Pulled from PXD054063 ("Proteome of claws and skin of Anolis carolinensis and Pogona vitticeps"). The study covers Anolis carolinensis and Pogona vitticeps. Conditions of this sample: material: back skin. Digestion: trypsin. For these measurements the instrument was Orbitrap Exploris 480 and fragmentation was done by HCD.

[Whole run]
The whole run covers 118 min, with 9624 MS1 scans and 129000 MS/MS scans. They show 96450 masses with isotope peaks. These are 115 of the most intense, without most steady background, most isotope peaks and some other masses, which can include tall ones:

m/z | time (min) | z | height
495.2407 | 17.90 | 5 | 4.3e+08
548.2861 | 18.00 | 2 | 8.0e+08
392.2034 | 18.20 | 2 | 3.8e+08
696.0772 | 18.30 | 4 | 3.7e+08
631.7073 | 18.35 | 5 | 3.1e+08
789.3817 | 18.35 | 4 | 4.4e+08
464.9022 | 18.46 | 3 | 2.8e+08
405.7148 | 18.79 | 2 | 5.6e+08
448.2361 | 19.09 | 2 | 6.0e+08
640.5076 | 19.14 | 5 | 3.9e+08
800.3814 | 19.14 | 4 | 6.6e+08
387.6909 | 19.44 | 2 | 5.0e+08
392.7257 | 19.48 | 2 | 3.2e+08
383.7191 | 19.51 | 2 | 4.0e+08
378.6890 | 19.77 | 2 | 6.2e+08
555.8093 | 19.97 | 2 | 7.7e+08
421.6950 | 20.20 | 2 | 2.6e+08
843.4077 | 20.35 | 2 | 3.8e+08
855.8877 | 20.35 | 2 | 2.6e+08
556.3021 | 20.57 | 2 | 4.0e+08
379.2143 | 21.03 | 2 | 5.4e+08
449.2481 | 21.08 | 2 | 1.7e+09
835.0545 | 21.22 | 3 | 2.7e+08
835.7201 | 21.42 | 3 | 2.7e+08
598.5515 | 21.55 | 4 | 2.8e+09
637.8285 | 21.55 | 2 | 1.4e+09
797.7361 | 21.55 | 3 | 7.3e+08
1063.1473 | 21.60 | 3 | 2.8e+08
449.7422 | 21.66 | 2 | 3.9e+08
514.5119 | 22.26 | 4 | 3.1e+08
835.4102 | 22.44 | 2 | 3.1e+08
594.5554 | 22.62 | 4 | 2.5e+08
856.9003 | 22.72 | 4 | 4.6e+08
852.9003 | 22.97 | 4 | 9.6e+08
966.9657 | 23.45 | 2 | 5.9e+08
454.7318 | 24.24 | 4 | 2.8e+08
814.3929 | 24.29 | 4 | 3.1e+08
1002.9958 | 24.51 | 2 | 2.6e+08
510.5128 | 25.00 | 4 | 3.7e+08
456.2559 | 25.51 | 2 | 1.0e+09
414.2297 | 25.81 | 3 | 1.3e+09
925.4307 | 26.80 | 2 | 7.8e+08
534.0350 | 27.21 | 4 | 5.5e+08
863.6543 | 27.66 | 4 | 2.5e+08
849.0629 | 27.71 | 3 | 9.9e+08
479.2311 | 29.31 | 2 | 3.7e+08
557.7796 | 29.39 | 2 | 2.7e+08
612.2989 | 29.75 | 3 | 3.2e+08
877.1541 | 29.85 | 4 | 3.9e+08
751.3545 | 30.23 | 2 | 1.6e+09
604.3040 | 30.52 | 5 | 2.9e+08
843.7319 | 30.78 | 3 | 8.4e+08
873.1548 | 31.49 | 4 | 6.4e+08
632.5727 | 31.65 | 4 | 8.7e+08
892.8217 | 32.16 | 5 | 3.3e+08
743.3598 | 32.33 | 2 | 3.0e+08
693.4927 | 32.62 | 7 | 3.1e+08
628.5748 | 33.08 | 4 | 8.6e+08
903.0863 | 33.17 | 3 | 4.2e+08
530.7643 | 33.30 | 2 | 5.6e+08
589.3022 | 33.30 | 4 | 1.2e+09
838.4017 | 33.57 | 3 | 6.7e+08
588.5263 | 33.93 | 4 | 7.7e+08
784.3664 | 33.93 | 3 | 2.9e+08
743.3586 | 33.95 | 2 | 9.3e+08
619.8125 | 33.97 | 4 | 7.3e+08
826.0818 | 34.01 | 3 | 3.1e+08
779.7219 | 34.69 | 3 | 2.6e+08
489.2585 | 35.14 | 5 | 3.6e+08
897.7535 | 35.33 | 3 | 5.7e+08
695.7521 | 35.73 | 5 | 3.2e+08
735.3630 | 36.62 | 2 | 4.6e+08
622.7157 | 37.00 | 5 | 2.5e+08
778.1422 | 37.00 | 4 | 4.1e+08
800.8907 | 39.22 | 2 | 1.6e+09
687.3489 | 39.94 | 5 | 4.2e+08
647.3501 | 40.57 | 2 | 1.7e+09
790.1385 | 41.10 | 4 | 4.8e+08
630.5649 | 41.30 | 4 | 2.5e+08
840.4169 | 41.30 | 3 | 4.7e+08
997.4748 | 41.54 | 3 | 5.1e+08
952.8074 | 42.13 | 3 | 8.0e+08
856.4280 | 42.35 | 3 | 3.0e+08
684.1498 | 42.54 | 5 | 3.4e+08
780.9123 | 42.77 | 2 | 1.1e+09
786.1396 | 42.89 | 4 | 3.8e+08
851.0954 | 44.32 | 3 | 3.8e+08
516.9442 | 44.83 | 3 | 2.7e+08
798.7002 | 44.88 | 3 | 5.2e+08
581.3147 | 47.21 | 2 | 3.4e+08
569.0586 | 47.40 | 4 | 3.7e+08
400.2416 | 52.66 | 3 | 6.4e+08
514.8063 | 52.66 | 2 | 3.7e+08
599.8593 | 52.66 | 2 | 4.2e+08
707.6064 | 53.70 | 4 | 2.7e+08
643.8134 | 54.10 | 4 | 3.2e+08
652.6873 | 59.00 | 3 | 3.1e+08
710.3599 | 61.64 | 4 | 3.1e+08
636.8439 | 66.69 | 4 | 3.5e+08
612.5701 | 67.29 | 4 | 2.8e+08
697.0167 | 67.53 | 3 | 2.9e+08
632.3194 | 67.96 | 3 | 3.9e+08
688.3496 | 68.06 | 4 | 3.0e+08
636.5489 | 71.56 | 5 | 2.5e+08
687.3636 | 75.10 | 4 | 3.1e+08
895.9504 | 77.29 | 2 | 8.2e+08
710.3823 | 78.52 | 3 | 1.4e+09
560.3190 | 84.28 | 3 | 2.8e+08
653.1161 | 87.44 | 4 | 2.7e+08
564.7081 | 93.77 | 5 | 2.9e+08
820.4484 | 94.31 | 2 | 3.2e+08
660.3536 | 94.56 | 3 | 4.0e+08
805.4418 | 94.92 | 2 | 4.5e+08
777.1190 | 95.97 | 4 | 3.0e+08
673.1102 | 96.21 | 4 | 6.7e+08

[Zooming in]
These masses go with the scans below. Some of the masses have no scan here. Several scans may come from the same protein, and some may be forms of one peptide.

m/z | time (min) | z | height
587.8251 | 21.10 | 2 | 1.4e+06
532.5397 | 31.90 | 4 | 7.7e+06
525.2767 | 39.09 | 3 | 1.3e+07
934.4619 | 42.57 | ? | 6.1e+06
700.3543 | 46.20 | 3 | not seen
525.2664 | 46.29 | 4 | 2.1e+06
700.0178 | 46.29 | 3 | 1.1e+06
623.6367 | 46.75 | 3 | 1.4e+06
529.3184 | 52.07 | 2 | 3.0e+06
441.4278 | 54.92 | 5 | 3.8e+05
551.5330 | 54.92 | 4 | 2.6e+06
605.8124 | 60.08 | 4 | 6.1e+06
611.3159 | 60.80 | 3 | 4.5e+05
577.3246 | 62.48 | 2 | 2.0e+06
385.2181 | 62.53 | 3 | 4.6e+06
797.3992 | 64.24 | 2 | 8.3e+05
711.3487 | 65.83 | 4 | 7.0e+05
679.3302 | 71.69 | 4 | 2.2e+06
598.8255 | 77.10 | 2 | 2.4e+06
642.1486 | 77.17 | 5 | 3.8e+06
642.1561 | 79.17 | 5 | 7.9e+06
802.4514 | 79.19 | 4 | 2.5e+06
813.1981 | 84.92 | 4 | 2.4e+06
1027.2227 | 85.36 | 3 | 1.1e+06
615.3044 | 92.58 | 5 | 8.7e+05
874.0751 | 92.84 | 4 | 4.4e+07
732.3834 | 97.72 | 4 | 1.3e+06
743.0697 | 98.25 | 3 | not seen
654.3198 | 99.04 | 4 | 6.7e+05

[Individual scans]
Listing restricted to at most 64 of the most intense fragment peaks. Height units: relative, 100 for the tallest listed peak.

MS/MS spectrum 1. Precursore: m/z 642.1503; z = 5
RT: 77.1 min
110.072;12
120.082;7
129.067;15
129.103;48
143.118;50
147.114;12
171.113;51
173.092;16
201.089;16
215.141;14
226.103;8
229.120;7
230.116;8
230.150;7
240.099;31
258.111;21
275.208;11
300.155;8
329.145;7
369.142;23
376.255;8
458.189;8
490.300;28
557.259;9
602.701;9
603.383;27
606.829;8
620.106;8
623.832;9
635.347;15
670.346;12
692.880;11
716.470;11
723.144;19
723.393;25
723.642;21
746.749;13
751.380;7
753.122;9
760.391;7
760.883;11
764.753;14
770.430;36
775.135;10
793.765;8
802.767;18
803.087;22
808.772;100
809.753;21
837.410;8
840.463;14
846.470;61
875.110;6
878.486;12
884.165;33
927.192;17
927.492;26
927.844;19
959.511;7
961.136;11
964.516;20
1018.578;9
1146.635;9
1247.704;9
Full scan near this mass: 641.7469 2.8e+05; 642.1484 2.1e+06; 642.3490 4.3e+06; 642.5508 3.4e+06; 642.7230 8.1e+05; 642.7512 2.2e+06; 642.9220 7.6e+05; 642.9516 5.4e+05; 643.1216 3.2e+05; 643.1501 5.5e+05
Candidate: LAEQELLDATERVQLLHTQNTSLINTKK (90%)
Protein: Myosin-3 (LOC110075072, A0ABM5FM89)
Annotated peaks: y1-H2O = 129.103; y4 = 490.300; y5 = 603.383; immonium H = 110.072; y1 = 147.114; y2 = 275.208; y12++ = 692.880; y6 = 716.470; y11 = 1247.704; y9 = 1018.578; y10 = 1146.635; y3 = 376.255

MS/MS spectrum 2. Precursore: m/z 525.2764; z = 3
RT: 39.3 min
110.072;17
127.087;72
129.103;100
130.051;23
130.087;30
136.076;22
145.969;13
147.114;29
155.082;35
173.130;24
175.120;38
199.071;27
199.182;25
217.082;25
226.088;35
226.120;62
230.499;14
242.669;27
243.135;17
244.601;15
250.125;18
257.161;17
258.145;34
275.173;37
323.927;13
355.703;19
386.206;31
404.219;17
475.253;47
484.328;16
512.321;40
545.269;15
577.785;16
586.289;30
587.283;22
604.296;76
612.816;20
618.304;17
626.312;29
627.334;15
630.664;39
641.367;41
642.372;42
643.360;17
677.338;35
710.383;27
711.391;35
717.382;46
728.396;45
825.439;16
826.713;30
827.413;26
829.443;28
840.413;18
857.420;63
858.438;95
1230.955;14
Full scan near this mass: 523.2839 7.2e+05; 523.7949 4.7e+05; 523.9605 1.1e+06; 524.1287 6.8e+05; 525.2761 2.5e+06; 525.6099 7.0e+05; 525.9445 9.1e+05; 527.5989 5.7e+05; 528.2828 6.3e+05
Candidate: IRELESELEAEQK (99%)
Protein: Myosin-3 (LOC110075072, A0ABM5FM89)
Annotated peaks: y1-H2O = 129.103; y5 = 604.296; b2-NH3++ = 127.087; y4 = 475.253; y6 = 717.382; b6 = 728.396; b5 = 641.367; b4 = 512.321; y2 = 275.173; y2-NH3 = 258.145; y3-H2O = 386.206; y5-H2O = 586.289; y1-NH3 = 130.087; y1 = 147.114; b6-H2O = 710.383; b7-NH3 = 840.413; y2-H2O = 257.161; y3 = 404.219; a4 = 484.328

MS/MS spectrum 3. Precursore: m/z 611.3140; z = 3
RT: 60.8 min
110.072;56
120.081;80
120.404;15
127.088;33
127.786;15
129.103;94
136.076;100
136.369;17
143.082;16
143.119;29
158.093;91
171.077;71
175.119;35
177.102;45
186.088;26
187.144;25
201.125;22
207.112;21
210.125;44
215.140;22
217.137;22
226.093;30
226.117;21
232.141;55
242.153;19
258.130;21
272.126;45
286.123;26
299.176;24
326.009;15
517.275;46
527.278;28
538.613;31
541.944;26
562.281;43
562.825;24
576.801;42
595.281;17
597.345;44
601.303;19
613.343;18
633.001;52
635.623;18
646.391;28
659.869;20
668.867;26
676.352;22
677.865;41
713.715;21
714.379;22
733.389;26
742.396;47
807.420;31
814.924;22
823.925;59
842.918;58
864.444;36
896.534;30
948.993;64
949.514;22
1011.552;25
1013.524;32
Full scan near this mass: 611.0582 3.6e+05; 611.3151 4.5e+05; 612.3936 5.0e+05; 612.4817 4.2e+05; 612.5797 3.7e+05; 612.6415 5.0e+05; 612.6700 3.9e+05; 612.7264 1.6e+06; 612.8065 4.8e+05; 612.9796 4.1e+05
Candidate: NAYEETLDHLETIKR (99%)
Protein: Myosin-3 (LOC110075072, A0ABM5FM89)
Annotated peaks: immonium Y = 136.076; a2 = 158.093; y13++ = 823.925; immonium H = 110.072; y12++ = 742.396; y11++ = 677.865; y1 = 175.119; y7 = 896.534; y5 = 646.391; y11-H2O++ = 668.867; y12-H2O++ = 733.389; b2 = 186.088; y8 = 1011.552; y9++ = 562.825; y13-H2O++ = 814.924; y10++ = 613.343

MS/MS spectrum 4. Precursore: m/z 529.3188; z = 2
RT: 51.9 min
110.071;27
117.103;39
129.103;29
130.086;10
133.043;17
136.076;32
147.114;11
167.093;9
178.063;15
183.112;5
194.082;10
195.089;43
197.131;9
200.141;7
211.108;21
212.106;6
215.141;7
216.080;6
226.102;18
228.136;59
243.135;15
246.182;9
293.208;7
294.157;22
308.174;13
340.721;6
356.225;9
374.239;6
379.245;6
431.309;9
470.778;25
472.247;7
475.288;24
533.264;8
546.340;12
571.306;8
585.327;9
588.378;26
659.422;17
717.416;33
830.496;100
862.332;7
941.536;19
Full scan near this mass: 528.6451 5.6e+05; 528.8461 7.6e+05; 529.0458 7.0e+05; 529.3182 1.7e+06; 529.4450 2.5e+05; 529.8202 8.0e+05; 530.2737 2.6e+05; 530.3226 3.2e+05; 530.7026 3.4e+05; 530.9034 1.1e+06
Candidate: VQLELTQVK (99%)
Protein: Myosin-3 (LOC110075072, A0ABM5FM89)
Annotated peaks: y7 = 830.496; b2 = 228.136; y6 = 717.416; y1-H2O = 129.103; y5 = 588.378; y8-H2O++ = 470.778; y4 = 475.288; b2-NH3 = 211.108; y8-NH3 = 941.536; internal-LE = 243.135; y1 = 147.114; y1-NH3 = 130.086; internal-LT-H2O = 197.131; y2 = 246.182; internal-LT = 215.141; a2 = 200.141; y3 = 374.239

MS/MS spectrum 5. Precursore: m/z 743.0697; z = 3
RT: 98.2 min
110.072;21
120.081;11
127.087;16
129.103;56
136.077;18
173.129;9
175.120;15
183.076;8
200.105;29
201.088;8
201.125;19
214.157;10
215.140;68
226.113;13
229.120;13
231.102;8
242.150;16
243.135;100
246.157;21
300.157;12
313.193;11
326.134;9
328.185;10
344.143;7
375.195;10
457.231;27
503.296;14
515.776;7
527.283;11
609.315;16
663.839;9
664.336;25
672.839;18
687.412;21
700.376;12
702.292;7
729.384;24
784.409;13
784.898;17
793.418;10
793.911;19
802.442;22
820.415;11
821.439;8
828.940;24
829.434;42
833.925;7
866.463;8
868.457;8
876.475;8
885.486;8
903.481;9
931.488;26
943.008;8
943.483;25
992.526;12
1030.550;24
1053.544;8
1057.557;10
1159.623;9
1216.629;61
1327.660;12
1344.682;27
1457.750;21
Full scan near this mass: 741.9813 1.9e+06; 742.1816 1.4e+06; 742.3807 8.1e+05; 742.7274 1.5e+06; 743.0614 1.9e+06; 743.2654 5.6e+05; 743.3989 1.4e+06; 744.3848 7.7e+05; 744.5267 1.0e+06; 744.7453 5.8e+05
Candidate: LEVDIAQLQGEVEDAIKEAR with an M+1 precursor (90%)
Protein: Myosin-3 (LOC110075072, A0ABM5FM89)
Annotated peaks: b2 = 243.135; a2 = 215.140; y11 = 1216.629; internal-AQ = 200.105; y12 = 1344.682; b4 = 457.231; y8 = 931.488; y12-NH3++ = 664.336; y15++ = 828.940; y13++ = 729.384; y9 = 1030.550; y7 = 802.442; y13 = 1457.750; y2 = 246.157; y6 = 687.412; internal-EV-CO = 201.125; y12++ = 672.839; y14-NH3++ = 784.898; internal-QL = 242.150; y1 = 175.120; y4 = 503.296; internal-EV = 229.120; y14-H2O++ = 784.409; y12-NH3 = 1327.660; internal-DIA = 300.157; y18++ = 992.526; y15-NH3++ = 820.415; internal-VDI = 328.185; y3 = 375.195; y14++ = 793.418; internal-QL-CO = 214.157; y12-H2O++ = 663.839; y16-H2O++ = 876.475; y16++ = 885.486; internal-EA = 201.088; internal-EA-H2O = 183.076; y9++ = 515.776

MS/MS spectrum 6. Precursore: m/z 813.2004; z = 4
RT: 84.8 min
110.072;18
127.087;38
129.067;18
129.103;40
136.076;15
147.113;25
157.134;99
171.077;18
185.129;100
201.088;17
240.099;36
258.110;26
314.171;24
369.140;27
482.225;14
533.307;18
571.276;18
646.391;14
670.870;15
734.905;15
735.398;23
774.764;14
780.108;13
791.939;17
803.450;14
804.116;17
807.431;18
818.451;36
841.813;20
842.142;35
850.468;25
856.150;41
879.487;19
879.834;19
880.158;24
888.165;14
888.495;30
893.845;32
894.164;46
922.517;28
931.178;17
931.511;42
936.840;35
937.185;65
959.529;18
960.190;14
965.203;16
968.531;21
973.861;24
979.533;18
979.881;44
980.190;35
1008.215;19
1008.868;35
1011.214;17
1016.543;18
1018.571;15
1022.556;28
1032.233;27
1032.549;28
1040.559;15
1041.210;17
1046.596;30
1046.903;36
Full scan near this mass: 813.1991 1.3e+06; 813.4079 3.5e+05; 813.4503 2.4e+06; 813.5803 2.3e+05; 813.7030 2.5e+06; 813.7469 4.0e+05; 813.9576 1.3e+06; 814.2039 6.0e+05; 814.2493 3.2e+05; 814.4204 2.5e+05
Candidate: LAEQELLDATERVQLLHTQNTSLINTK[+43.0058]K (25%); something else (75%)
Protein: Myosin-3 (LOC110075072, A0ABM5FM89), if the peptide is right
Annotated peaks: b2 = 185.129; a2 = 157.134; y22+++ = 856.150; y1-H2O = 129.103; y21+++ = 818.451; y24+++ = 936.840; y23+++ = 893.845; y26+++ = 1022.556; y1 = 147.113; b3 = 314.171; y4 = 533.307; y25+++ = 979.533; immonium H = 110.072; b5 = 571.276; y25++++ = 734.905; y5 = 646.391; y20+++ = 780.108

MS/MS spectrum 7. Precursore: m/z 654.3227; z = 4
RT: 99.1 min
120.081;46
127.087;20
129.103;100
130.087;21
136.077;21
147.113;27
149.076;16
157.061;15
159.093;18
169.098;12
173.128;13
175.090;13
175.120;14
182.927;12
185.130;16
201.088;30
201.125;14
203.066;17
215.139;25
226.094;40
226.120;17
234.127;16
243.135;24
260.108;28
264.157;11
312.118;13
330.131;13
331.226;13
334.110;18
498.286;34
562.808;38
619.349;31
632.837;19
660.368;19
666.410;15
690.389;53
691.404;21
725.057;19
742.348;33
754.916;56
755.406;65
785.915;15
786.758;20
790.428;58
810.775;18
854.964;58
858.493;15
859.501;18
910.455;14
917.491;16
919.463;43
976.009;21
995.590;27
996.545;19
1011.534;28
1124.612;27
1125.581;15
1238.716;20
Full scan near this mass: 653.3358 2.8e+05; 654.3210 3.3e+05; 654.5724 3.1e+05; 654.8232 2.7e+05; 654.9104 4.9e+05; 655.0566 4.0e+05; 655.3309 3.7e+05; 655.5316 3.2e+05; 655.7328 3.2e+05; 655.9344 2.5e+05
Candidate: SDMQMALEEAEAALEHEEAKILR (99%)
Protein: Myosin-3 (LOC110075072, A0ABM5FM89)
Annotated peaks: y14++ = 790.428; y13++ = 754.916; y12++ = 690.389; y16++ = 919.463; y9++ = 562.808; y8++ = 498.286; y10++ = 619.349; y18++ = 1011.534; y9 = 1124.612; y17++ = 976.009; b3 = 334.110; b2 = 203.066; y16-H2O++ = 910.455; y1 = 175.120; internal-EEA = 330.131; internal-EEA-H2O = 312.118

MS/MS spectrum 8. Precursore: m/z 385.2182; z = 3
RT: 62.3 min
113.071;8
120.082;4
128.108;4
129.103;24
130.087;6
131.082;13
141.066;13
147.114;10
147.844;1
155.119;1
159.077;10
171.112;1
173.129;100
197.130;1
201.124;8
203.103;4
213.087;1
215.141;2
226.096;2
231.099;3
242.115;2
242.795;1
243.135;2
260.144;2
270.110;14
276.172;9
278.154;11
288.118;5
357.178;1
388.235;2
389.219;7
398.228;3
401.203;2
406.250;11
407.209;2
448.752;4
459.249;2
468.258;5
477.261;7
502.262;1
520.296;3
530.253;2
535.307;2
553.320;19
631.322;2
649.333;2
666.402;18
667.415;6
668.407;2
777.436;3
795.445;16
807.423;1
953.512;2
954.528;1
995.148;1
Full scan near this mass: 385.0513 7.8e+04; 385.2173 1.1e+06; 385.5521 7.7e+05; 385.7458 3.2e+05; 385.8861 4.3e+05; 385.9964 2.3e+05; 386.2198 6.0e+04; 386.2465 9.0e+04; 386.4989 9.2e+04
Candidate: SLGTELFKMK (99%)
Protein: Myosin-3 (LOC110075072, A0ABM5FM89)
Annotated peaks: a2 = 173.129; y1-H2O = 129.103; y4 = 553.320; y5 = 666.402; y6 = 795.445; internal-GTE-H2O = 270.110; internal-GT-CO = 131.082; internal-GT-H2O = 141.066; y3 = 406.250; y2 = 278.154; internal-GT = 159.077; y1 = 147.114; internal-FK = 276.172; b2 = 201.124; y3-NH3 = 389.219; y8++ = 477.261; y1-NH3 = 130.087; y8-H2O++ = 468.258; internal-GTE = 288.118; internal-TE-CO = 203.103; immonium F = 120.082; y7++ = 448.752; y6-H2O = 777.436; internal-TE = 231.099; y6++ = 398.228; internal-LFKM = 520.296; internal-EL = 243.135; internal-LGTE = 401.203; internal-EL-CO = 215.141; y2-H2O = 260.144; y8 = 953.512; y4-H2O = 535.307; internal-LG = 171.112; internal-TE-H2O = 213.087

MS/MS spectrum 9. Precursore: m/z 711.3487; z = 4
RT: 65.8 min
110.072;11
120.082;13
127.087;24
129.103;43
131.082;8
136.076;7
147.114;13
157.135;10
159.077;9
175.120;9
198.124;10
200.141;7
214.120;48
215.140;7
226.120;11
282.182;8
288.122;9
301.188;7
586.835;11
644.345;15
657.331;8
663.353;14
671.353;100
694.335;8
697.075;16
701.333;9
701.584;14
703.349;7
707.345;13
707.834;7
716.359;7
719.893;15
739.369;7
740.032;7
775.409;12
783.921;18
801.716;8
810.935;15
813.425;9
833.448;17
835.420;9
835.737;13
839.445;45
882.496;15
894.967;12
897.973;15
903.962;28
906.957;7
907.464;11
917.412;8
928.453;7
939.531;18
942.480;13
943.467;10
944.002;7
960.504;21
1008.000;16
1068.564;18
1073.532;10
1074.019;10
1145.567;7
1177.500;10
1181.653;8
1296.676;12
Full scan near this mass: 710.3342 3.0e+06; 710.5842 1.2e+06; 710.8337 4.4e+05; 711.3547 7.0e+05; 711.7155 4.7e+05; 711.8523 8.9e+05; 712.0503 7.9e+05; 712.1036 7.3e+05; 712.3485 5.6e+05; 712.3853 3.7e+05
Candidate: KMEGDLNEMEVQLSHANRLAAETQK (90%)
Protein: Myosin-3 (LOC110075072, A0ABM5FM89)
Annotated peaks: y1-H2O = 129.103; y14++ = 783.921; y15++ = 833.448; y13++ = 719.893; y16++ = 897.973; y12++ = 663.353; y1 = 147.114; y14-NH3++ = 775.409; immonium H = 110.072; b10 = 1177.500; b8 = 917.412
Probably mixed in: VNIEGPNLDIEGPGGELKGPK [z=3] - b2 = 214.120; y3 = 301.188; y10 = 939.531; y12 = 1181.653; y13 = 1296.676

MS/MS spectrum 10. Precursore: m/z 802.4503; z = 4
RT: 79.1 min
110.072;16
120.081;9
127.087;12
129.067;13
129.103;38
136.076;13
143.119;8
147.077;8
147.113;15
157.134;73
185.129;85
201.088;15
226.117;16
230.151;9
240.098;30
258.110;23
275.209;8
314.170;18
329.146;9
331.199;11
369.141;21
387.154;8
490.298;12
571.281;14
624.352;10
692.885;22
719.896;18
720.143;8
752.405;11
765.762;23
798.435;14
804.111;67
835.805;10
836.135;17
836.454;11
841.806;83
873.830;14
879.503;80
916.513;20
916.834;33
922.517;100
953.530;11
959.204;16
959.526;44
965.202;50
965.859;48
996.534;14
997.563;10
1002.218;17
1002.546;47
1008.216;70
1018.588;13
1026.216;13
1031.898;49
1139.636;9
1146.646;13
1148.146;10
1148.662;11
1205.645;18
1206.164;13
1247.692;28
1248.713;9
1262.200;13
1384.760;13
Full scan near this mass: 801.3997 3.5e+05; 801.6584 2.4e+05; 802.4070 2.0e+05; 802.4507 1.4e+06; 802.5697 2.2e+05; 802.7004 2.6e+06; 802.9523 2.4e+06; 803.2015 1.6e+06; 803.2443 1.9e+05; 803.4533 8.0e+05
Same neutral mass as scan 1, in a different charge state, but 2 min later. Shared peaks include that scan's y1, y2, y4, y9, y10, y11 and y12++.
Candidate: LAEQELLDATERVQLLHTQNTSLINTKK (90%)
Protein: Myosin-3 (LOC110075072, A0ABM5FM89)
Annotated peaks: y24+++ = 922.517; b2 = 185.129; y22+++ = 841.806; y23+++ = 879.503; a2 = 157.134; y26+++ = 1008.216; y21+++ = 804.111; y25+++ = 965.202; y27+++ = 1031.898; y1-H2O = 129.103; internal-EQ-H2O = 240.098; y11 = 1247.692; internal-EQ = 258.110; y20+++ = 765.762; y12++ = 692.885; internal-EQE-H2O = 369.141; b3 = 314.170; y21++ = 1205.645; immonium H = 110.072; internal-AE = 201.088; y1 = 147.113; b5 = 571.281; y22++ = 1262.200; y9 = 1018.588; y12 = 1384.760; y10 = 1146.646; y4 = 490.298; y11++ = 624.352; y17++ = 997.563; y20++ = 1148.146; internal-AEQ = 329.146; internal-TK = 230.151; y20-NH3++ = 1139.636; internal-EQE = 387.154; y2 = 275.209

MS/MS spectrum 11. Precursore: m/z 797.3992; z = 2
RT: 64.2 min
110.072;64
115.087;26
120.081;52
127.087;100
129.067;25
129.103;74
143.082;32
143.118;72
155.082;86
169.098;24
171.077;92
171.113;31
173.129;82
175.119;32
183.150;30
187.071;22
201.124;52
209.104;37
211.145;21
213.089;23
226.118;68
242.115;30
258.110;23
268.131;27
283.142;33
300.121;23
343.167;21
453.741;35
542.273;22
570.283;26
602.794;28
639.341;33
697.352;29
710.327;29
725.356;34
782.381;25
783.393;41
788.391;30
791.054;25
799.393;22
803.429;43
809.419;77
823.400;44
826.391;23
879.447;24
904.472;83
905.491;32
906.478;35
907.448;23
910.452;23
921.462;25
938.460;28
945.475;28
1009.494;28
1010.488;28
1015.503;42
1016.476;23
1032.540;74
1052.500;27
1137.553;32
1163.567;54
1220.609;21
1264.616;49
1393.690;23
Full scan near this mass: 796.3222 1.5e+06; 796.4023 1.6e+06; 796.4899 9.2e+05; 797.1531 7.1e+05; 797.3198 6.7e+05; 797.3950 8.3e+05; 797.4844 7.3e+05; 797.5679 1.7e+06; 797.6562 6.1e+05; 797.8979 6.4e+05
Candidate: TVETMQTALDSEIR (99%)
Protein: Myosin-3 (LOC110075072, A0ABM5FM89)
Annotated peaks: y8 = 904.472; a2 = 173.129; y9 = 1032.540; y10 = 1163.567; b2 = 201.124; y11 = 1264.616; y7 = 803.429; y9-NH3 = 1015.503; y1 = 175.119; precursor-H2O++ = 788.391; y12 = 1393.690

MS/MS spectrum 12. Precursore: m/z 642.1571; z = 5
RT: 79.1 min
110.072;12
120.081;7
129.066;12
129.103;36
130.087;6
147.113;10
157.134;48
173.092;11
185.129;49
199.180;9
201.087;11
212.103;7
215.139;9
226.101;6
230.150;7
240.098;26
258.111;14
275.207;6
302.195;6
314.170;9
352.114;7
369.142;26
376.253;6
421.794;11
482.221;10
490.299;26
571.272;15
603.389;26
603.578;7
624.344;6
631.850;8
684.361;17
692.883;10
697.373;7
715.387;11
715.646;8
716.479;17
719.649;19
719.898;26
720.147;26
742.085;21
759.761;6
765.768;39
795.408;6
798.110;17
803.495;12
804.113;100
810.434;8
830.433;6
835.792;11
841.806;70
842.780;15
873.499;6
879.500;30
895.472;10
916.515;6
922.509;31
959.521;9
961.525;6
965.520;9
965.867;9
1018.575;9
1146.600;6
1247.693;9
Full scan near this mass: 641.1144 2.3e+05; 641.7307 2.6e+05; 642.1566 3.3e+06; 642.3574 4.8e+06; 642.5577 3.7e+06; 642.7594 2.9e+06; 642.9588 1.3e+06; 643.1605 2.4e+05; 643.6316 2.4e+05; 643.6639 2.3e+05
The same neutral mass as scan 10, in a different charge state and at about the same time. Shared peaks include scan 10's y11, y11++, y12++, y20+++, y21+++, y22+++, y23+++ and y24+++.
Candidate: LAEQELLDATERVQLLHTQNTSLINTKK (99%)
Protein: Myosin-3 (LOC110075072, A0ABM5FM89)
Annotated peaks: y21+++ = 804.113; y22+++ = 841.806; b2 = 185.129; a2 = 157.134; y20+++ = 765.768; y1-H2O = 129.103; y24+++ = 922.509; y23+++ = 879.500; internal-EQ-H2O = 240.098; y4 = 490.299; y5 = 603.389; y19+++ = 742.085; y6 = 716.479; b6 = 684.361; b5 = 571.272; internal-EQ = 258.111; immonium H = 110.072; y7 = 803.495; internal-AT = 173.092; internal-AE = 201.087; y12++ = 692.883; y1 = 147.113; y11 = 1247.693; b3 = 314.170; y9 = 1018.575; internal-TK = 230.150; y2 = 275.207; y5++ = 302.195; y3 = 376.253; y11++ = 624.344; y1-NH3 = 130.087

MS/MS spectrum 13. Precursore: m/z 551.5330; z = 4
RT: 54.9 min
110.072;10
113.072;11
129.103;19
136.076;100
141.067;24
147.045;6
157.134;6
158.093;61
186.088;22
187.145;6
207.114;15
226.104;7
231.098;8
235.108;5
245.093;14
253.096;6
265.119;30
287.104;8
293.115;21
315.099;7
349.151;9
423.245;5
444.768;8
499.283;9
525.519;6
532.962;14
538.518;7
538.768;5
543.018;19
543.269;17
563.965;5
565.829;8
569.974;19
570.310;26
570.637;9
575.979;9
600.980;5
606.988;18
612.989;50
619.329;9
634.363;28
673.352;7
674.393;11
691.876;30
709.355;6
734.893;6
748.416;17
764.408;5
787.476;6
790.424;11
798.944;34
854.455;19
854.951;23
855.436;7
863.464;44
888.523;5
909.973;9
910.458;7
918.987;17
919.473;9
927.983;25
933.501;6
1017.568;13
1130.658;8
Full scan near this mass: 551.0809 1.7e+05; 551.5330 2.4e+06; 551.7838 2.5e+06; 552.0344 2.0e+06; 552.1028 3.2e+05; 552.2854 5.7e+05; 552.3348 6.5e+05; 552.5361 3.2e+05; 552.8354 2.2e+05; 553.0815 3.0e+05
Relative to scan 3, this peptide measures about 371.18 Da heavier. The peaks in common include scan 3's b2. Moved by the same mass, divided by the ion's charge: scan 3's y5 to 1017.568 (y8 here), y9++ to 748.416 (y12++ here), y10++ to 798.944 (y13++ here), y11++ to 863.464 (y14++ here), y12++ to 927.983 (y15++ here).
Candidate: NAYEETLDHLETIKRENK (99%)
Protein: Myosin-3 (LOC110075072, A0ABM5FM89)
Annotated peaks: immonium Y = 136.076; a2 = 158.093; y14++ = 863.464; y13++ = 798.944; y11++ = 691.876; internal-YE-CO = 265.119; y10++ = 634.363; y15++ = 927.983; y14-NH3++ = 854.951; b2 = 186.088; internal-YE = 293.115; y1-H2O = 129.103; y14-H2O++ = 854.455; y15-H2O++ = 918.987; y12++ = 748.416; internal-AY-CO = 207.114; y13+++ = 532.962; y8 = 1017.568; y13-NH3++ = 790.424; y5 = 674.393; immonium H = 110.072; y15-NH3++ = 919.473; y12+++ = 499.283; b3 = 349.151; y14+++ = 575.979; y9 = 1130.658; y9++ = 565.829; y7++ = 444.768; internal-ET = 231.098; y16+++ = 673.352; y6 = 787.476; internal-DH = 253.096; y7 = 888.523; internal-AY = 235.108; y10+++ = 423.245

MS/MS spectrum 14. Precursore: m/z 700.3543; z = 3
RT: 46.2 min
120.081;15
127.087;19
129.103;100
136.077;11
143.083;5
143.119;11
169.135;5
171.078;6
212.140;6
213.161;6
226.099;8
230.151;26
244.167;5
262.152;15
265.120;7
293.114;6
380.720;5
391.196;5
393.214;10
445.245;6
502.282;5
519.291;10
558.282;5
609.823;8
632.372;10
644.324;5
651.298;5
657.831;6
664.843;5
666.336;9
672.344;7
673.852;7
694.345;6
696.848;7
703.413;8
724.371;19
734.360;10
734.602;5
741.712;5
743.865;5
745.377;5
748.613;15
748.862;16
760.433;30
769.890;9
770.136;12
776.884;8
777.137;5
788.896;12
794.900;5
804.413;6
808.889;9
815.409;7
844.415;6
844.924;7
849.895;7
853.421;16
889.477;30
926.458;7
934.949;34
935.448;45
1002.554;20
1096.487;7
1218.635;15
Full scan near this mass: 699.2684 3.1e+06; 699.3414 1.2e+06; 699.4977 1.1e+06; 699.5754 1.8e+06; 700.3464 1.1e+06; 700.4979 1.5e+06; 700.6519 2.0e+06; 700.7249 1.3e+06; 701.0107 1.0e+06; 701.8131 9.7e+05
Candidate: TKYEETQSELEGALKESR with an M+1 precursor (99%)
Protein: Myosin-3 (LOC110075072, A0ABM5FM89)
Annotated peaks: y16++ isotope = 935.448; y16++ = 934.949; y8 = 889.477; y7 = 760.433; b2 = 230.151; y9 = 1002.554; y13++ = 724.371; y15++ = 853.421; y11 = 1218.635; y2 = 262.152; y14++ = 788.896; immonium Y = 136.077; y5 = 632.372; y4 = 519.291; b3 = 393.214; y17+++ = 666.336; y11++ = 609.823; y6 = 703.413; y12++ = 673.852; b9 = 1096.487; internal-YE-CO = 265.120; precursor-NH3+++ = 694.345; internal-YE = 293.114; b2-H2O = 212.140; y15-H2O++ = 844.415; y8++ = 445.245; y3 = 391.196; b5 = 651.298; y12-H2O++ = 664.843; y7++ = 380.720

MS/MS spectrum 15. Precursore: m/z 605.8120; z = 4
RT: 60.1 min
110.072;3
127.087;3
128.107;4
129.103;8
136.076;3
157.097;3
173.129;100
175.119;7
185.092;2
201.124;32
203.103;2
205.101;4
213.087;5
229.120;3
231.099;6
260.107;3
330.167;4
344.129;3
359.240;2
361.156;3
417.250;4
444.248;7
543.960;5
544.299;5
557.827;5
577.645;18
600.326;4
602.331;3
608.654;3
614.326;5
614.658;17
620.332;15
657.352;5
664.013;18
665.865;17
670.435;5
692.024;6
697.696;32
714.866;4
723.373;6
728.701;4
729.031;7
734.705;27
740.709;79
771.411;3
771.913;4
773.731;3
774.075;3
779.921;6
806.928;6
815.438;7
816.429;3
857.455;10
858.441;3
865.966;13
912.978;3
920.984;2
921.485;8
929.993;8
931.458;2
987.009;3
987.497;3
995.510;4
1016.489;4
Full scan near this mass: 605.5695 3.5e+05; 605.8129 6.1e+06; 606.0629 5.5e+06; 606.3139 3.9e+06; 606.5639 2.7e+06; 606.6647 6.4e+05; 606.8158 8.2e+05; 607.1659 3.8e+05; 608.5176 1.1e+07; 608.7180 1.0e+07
Candidate: TVETMQTALDSEIRSRNEAIR (99%)
Protein: Myosin-3 (LOC110075072, A0ABM5FM89)
Annotated peaks: a2 = 173.129; y19+++ = 740.709; b2 = 201.124; y18+++ = 697.696; y15+++ = 577.645; y17+++ = 664.013; y11++ = 665.865; y16+++ = 620.332; y15++ = 865.966; y15-NH3++ = 857.455; y16++ = 929.993; y16-NH3++ = 921.485; y14++ = 815.438; y11+++ = 444.248; y1 = 175.119; y14-NH3++ = 806.928; y13++ = 779.921; y12++ = 723.373; internal-ET = 231.099; y14+++ isotope = 544.299; y9++ = 557.827; internal-ET-H2O = 213.087; y14+++ = 543.960; y11-NH3++ = 657.352; y12-NH3++ = 714.866; b3 = 330.167; y17++ = 995.510; y13-NH3++ isotope = 771.913; y13-NH3++ = 771.411; y20+++ = 773.731; y5 = 602.331; internal-TMQ = 361.156; internal-MQ = 260.107; y17-NH3++ = 987.009; internal-VE = 229.120; y16-H2O++ = 920.984; y3 = 359.240; internal-ET-CO = 203.103

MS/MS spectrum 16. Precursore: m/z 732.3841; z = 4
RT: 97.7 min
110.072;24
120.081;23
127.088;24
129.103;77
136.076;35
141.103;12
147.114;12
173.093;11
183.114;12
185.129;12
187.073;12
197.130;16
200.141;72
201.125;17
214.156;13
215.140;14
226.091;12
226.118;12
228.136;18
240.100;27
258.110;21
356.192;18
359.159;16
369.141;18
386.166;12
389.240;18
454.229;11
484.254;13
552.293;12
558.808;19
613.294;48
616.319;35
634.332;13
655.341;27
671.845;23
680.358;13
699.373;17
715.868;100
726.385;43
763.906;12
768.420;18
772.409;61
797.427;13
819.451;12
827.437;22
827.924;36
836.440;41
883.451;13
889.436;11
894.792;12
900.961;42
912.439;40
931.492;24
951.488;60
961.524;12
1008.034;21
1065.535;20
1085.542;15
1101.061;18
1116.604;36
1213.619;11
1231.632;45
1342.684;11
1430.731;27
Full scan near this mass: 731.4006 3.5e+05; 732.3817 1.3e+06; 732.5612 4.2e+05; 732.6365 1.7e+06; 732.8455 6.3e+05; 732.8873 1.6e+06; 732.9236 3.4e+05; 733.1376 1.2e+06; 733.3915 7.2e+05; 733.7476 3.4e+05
Candidate: NLQQEIADLTEQIAQN[+0.9840]GKYIHELEK (90%)
Protein: Myosin-3 (LOC110075072, A0ABM5FM89)
Annotated peaks: y12++ = 715.868; y1-H2O = 129.103; a2 = 200.141; y13++ = 772.409; y16++ = 951.488; b5 = 613.294; y10 = 1231.632; b6 = 726.385; y15++ = 900.961; y14++ = 836.440; b8 = 912.439; y9 = 1116.604; y14-NH3++ = 827.924; y10++ = 616.319; immonium Y = 136.076; internal-QE-H2O = 240.100; y12 = 1430.731; y5 = 655.341; immonium H = 110.072; y7 = 931.492; y11-NH3++ = 671.845; y14-H2O++ = 827.437; internal-QE = 258.110; y17++ = 1008.034; y18++ = 1065.535; y9++ = 558.808; b2 = 228.136; y19++ = 1101.061; y6 = 768.420; b3 = 356.192; y3 = 389.240; internal-TEQ = 359.159; internal-LT-H2O = 197.130; internal-LT = 215.140; b4 = 484.254; b7 = 797.427; y11++ = 680.358; internal-AD = 187.073; internal-QQE = 386.166; y1 = 147.114; y13-NH3++ = 763.906; internal-IA = 185.129; y10-H2O = 1213.619; y11-NH3 = 1342.684

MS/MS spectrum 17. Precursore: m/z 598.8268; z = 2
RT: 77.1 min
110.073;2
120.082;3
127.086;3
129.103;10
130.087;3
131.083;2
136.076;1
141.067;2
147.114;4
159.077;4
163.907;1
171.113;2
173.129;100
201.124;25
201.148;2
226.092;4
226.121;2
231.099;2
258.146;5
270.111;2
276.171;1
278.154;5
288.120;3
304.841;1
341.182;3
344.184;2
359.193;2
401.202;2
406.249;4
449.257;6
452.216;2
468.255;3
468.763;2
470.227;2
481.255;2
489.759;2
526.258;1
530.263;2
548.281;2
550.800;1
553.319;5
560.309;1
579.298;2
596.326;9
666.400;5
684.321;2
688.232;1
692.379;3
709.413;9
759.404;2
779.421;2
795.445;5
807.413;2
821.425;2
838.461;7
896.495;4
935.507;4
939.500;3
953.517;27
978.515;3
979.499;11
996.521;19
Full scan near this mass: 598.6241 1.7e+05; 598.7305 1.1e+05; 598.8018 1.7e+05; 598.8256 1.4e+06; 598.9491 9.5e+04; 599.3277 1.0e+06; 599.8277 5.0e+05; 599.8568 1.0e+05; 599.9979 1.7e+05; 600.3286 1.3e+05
Relative to scan 8, this peptide measures about 43.01 Da heavier. Shared peaks include that scan's b2, y1 and y2. Moved by the same mass: that scan's y3 to 449.257, y4 to 596.326, y5 to 709.413, y6 to 838.461, y8 to 996.521.
Candidate: SLGTELFK[+43.0058]MK (90%)
Protein: Myosin-3 (LOC110075072, A0ABM5FM89)
Annotated peaks: a2 = 173.129; b2 = 201.124; y8 = 996.521; y8-NH3 = 979.499; y1-H2O = 129.103; y5 = 709.413; y4 = 596.326; y6 = 838.461; y3 = 449.257; b3 = 258.146; y2 = 278.154; internal-GT = 159.077; y1 = 147.114; y7 = 939.500; immonium F = 120.082; y8-H2O = 978.515; internal-GTE = 288.120; b4-H2O = 341.182; y1-NH3 = 130.087; y5-NH3 = 692.379; y6-NH3 = 821.425; y4-NH3 = 579.298; internal-GT-CO = 131.083; internal-LGTE = 401.202; internal-GT-H2O = 141.067; internal-TE = 231.099; internal-GTE-H2O = 270.111; b5-H2O = 470.227; b4 = 359.193; y8-H2O++ = 489.759; internal-TEL = 344.184; internal-LG = 171.113

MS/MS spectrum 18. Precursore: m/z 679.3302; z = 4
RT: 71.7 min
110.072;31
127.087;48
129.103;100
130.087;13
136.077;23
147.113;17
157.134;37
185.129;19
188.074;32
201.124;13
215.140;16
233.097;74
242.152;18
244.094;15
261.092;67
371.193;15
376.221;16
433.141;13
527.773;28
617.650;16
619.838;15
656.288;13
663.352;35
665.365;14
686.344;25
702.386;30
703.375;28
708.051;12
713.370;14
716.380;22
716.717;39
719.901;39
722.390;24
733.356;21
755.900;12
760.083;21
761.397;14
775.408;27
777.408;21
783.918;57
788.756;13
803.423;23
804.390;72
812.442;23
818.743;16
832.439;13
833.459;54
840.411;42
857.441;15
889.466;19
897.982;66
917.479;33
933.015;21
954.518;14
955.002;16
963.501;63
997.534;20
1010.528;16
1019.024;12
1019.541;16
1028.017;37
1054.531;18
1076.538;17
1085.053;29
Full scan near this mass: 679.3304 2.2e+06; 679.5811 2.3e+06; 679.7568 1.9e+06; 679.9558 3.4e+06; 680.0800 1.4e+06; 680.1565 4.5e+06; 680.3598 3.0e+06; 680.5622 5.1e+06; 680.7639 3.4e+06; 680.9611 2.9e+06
Against scan 9, this peptide measures about 128.07 Da lighter. The peaks in common include that scan's y1, y12++, y13++, y14++, y15++ and y16++.
Candidate: MEGDLNEMEVQLSHANRLAAETQK (99%)
Protein: Myosin-3 (LOC110075072, A0ABM5FM89)
Annotated peaks: y1-H2O = 129.103; a2 = 233.097; b2 = 261.092; y16++ = 897.982; y17++ = 963.501; y14++ = 783.918; y15++ = 833.459; y13++ = 719.901; y18++ = 1028.017; internal-LA-CO = 157.134; y12++ = 663.352; immonium H = 110.072; y19++ = 1085.053; y14-NH3++ = 775.408; internal-LA = 185.129; y16-NH3++ = 889.466; internal-QL = 242.152; y19-NH3++ = 1076.538; y1 = 147.113; y22+++ = 818.743; y3 = 376.221; y11++ = 619.838; internal-NE = 244.094; y20+++ = 761.397; y1-NH3 = 130.087; internal-LS = 201.124; b4 = 433.141; y18-H2O++ = 1019.024

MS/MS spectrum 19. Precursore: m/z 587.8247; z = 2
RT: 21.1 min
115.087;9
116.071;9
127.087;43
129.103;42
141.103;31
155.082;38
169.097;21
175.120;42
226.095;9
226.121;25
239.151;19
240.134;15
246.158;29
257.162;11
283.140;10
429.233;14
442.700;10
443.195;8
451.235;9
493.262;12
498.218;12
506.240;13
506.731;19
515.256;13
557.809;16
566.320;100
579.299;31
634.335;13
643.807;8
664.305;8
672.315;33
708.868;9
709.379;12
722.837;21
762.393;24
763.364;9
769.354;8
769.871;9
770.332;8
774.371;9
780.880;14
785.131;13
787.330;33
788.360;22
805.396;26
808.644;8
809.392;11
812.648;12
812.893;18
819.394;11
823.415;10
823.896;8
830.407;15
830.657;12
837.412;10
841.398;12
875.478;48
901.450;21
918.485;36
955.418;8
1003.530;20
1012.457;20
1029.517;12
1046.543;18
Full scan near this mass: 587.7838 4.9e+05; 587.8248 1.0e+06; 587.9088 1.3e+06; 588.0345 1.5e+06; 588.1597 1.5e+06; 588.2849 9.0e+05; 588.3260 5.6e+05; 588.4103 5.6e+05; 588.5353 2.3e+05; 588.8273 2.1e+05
Candidate: KQIQK[+43.0058]MEAR (30%); something else (70%)
Protein: Myosin-3 (LOC110075072, A0ABM5FM89), if the peptide is right
Annotated peaks: y1 = 175.120; y7 = 918.485; y2 = 246.158; y6 = 805.396; y7-NH3 = 901.450; b2-H2O = 239.151; y8 = 1046.543; b2-NH3 = 240.134; y4 = 506.240; y8-NH3 = 1029.517; b2 = 257.162; y7-NH3++ = 451.235

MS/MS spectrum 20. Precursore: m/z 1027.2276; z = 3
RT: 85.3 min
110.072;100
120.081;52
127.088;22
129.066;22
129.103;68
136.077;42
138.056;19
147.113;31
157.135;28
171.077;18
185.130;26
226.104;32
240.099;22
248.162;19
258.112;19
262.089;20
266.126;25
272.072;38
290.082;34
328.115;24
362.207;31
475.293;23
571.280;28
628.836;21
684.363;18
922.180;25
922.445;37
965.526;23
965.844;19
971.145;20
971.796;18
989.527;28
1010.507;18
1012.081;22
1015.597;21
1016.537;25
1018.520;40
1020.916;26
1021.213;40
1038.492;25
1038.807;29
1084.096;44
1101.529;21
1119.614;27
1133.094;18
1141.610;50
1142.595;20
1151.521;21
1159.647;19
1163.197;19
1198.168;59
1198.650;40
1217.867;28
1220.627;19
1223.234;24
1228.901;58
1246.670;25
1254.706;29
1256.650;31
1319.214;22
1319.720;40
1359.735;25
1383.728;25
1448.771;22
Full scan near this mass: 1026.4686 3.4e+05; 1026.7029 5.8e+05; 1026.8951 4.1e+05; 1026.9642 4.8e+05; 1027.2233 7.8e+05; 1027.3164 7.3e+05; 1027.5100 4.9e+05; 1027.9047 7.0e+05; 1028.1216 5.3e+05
Candidate: LAEQELLDATERVQLLHTQNTSLINTK with an M+1 precursor (90%)
Protein: Myosin-3 (LOC110075072, A0ABM5FM89)
Annotated peaks: immonium H = 110.072; y1-H2O = 129.103; y21++ = 1198.168; y20++ = 1141.610; y19++ = 1084.096; precursor-NH3+++ = 1021.213; y23++ isotope = 1319.720; y3 = 362.207; y1 = 147.113; y11 = 1256.650; y22++ = 1254.706; a2 = 157.135; y17-NH3++ = 989.527; b5 = 571.280; y10 = 1119.614; b2 = 185.130; y4 = 475.293; y23++ = 1319.214; y11++ = 628.836; y2 = 248.162; b6 = 684.363; y20-NH3++ = 1133.094

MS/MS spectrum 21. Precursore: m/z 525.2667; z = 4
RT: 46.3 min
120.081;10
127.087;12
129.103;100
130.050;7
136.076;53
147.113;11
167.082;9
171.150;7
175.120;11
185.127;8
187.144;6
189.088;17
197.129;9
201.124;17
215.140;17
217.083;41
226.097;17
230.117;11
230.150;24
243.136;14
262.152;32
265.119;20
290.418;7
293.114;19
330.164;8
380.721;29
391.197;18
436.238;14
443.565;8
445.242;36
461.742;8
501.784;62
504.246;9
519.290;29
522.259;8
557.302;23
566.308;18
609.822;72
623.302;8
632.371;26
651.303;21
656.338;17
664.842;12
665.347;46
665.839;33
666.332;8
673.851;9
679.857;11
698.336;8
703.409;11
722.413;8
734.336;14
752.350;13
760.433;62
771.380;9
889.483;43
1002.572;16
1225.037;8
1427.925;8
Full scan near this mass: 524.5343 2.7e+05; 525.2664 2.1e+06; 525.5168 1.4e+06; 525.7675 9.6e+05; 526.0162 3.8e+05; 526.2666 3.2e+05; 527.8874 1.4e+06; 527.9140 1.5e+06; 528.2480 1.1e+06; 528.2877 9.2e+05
Candidate: TKYEETQSELEGALKESR (99%)
Protein: Myosin-3 (LOC110075072, A0ABM5FM89)
Annotated peaks: y11++ = 609.822; y7 = 760.433; y9++ = 501.784; immonium Y = 136.076; y12-NH3++ = 665.347; y8 = 889.483; internal-SE = 217.083; y8++ = 445.242; y2 = 262.152; y7++ = 380.721; y4 = 519.290; y5 = 632.371; b2 = 230.150; y10-H2O++ = 557.302; b5 = 651.303; internal-YE-CO = 265.119; internal-YE = 293.114; y3 = 391.197; y10++ = 566.308; internal-EL-CO = 215.140; internal-SE-CO = 189.088; y9 = 1002.572; y8-H2O++ = 436.238; b6-H2O = 734.336; internal-EL = 243.136; b6 = 752.350; y12-H2O++ = 664.842; internal-TQ = 230.117; y1 = 175.120; y6 = 703.409; y12++ = 673.851; b4-H2O = 504.246; internal-AL = 185.127; b4 = 522.259; y17+++ = 666.332; a5 = 623.302

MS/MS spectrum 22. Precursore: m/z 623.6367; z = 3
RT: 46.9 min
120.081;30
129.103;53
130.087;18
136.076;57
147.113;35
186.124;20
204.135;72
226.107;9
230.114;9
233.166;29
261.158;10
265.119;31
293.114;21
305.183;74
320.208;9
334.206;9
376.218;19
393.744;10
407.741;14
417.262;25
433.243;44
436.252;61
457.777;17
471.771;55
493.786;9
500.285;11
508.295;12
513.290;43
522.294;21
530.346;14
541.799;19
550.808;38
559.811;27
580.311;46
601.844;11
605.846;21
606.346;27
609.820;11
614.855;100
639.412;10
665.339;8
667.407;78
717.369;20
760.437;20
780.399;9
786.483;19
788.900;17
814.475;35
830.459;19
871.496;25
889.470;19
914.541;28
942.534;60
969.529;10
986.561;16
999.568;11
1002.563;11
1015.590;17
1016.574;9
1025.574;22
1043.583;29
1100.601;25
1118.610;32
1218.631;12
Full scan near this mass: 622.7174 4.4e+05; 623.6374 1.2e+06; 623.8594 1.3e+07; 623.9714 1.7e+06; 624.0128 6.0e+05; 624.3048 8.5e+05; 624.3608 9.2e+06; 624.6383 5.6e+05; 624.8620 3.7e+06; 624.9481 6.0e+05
Compared with scan 21, this peptide measures about 229.15 Da lighter. Shared peaks include that scan's y7, y8, y9 and y11++. Shifted by that mass: that scan's b4 to 293.114 (b2 here).
Candidate: YEETQSELEGALKESR (90%)
Protein: Myosin-3 (LOC110075072, A0ABM5FM89)
Annotated peaks: immonium Y = 136.076; a2 = 265.119; b2 = 293.114; y7 = 760.437; y8 = 889.470; y14++ = 788.900; y11 = 1218.631; y11++ = 609.820; y9 = 1002.563; y12-NH3++ = 665.339
Probably mixed in: FIRIHFGATGK [z=2] - y1 = 147.113; y2 = 204.135; b2 = 261.158; y3 = 305.183; y4 = 376.218; b3 = 417.262; y5 = 433.243; b4 = 530.346; y6 = 580.311; b5 = 667.407; y7 = 717.369; b6 = 814.475; y8 = 830.459; b7 = 871.496; b8 = 942.534; y9 = 986.561; b9 = 1043.583; b10 = 1100.601

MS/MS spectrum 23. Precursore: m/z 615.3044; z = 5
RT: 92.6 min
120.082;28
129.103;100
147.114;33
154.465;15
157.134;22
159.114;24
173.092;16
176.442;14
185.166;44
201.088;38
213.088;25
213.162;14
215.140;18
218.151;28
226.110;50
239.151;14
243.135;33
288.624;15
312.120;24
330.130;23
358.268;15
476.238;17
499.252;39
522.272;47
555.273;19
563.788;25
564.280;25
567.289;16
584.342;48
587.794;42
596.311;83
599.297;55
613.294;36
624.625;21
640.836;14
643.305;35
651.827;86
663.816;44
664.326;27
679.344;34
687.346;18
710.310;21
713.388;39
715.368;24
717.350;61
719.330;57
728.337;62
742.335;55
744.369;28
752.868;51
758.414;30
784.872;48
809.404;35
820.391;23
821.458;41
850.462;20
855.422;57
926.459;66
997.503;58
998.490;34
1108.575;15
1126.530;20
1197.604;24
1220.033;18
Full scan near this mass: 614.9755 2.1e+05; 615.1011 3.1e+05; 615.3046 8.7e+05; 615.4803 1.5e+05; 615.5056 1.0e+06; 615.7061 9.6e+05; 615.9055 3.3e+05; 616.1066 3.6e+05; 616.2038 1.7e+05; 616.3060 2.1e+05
Candidate: KQVEVEKSDMQMALEEAEAALEHEEAK (90%)
Protein: Myosin-3 (LOC110075072, A0ABM5FM89)
Annotated peaks: y1-H2O = 129.103; b11++ = 651.827; y8 = 926.459; y13++ = 728.337; b12++ = 717.350; y9 = 997.503; y13-H2O++ = 719.330; y7 = 855.422; y11++ = 599.297; y6 = 742.335; b13++ = 752.868; y14++ = 784.872; b5 = 584.342; b9++ = 522.272; y12++ = 663.816; b10++ = 587.794; b6 = 713.388; y9++ = 499.252; internal-EA = 201.088; y5 = 613.294; b14++ = 809.404; b11-NH3++ = 643.305; b4++ = 243.135; y1 = 147.114; y2 = 218.151; internal-EEA-H2O = 312.120; internal-EEA = 330.130; y15++ = 820.391; y10 = 1126.530; y4 = 476.238; internal-EA-CO = 173.092; b2-H2O = 239.151

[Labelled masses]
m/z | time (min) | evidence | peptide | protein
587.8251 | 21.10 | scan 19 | KQIQK[+43.0058]MEAR (only a guess) | Myosin-3 (A0ABM5FM89), if the peptide is right
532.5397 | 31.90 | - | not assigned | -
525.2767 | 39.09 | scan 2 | IRELESELEAEQK | Myosin-3 (A0ABM5FM89)
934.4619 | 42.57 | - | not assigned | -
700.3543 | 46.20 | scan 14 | TKYEETQSELEGALKESR with an M+1 precursor | Myosin-3 (A0ABM5FM89)
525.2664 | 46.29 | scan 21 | TKYEETQSELEGALKESR | Myosin-3 (A0ABM5FM89)
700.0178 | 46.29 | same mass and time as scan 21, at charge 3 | TKYEETQSELEGALKESR | Myosin-3 (A0ABM5FM89)
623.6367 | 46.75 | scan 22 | YEETQSELEGALKESR | Myosin-3 (A0ABM5FM89)
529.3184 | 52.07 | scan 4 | VQLELTQVK | Myosin-3 (A0ABM5FM89)
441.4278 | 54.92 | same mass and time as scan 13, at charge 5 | NAYEETLDHLETIKRENK | Myosin-3 (A0ABM5FM89)
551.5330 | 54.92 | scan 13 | NAYEETLDHLETIKRENK | Myosin-3 (A0ABM5FM89)
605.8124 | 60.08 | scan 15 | TVETMQTALDSEIRSRNEAIR | Myosin-3 (A0ABM5FM89)
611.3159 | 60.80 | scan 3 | NAYEETLDHLETIKR | Myosin-3 (A0ABM5FM89)
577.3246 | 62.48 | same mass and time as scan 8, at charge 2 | SLGTELFKMK | Myosin-3 (A0ABM5FM89)
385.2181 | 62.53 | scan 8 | SLGTELFKMK | Myosin-3 (A0ABM5FM89)
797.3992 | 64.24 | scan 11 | TVETMQTALDSEIR | Myosin-3 (A0ABM5FM89)
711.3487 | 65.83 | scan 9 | KMEGDLNEMEVQLSHANRLAAETQK | Myosin-3 (A0ABM5FM89)
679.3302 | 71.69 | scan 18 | MEGDLNEMEVQLSHANRLAAETQK | Myosin-3 (A0ABM5FM89)
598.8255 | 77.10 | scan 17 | SLGTELFK[+43.0058]MK | Myosin-3 (A0ABM5FM89)
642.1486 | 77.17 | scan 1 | LAEQELLDATERVQLLHTQNTSLINTKK | Myosin-3 (A0ABM5FM89)
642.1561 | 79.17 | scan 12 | LAEQELLDATERVQLLHTQNTSLINTKK | Myosin-3 (A0ABM5FM89)
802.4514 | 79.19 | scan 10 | LAEQELLDATERVQLLHTQNTSLINTKK | Myosin-3 (A0ABM5FM89)
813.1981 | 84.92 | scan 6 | LAEQELLDATERVQLLHTQNTSLINTK[+43.0058]K (only a guess) | Myosin-3 (A0ABM5FM89), if the peptide is right
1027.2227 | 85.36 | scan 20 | LAEQELLDATERVQLLHTQNTSLINTK with an M+1 precursor | Myosin-3 (A0ABM5FM89)
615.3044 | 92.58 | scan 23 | KQVEVEKSDMQMALEEAEAALEHEEAK | Myosin-3 (A0ABM5FM89)
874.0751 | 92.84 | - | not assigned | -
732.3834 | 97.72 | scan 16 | NLQQEIADLTEQIAQN[+0.9840]GKYIHELEK | Myosin-3 (A0ABM5FM89)
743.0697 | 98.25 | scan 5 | LEVDIAQLQGEVEDAIKEAR with an M+1 precursor | Myosin-3 (A0ABM5FM89)
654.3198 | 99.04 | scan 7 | SDMQMALEEAEAALEHEEAKILR | Myosin-3 (A0ABM5FM89)

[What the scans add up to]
- Scans 1, 2, 3, 4, 5, 7, 8, 9, 10, 11, 12, 13, 14, 15, 16, 17, 18, 20, 21, 22 and 23: 17 peptides of Myosin-3 (LOC110075072, A0ABM5FM89). These scans cover residues 1497-1567, 1570-1608, 1632-1652, 1656-1680, 1740-1767, 1769-1788 and 1858-1870 of its 1977 residues. Scans 6 and 19 may belong here too.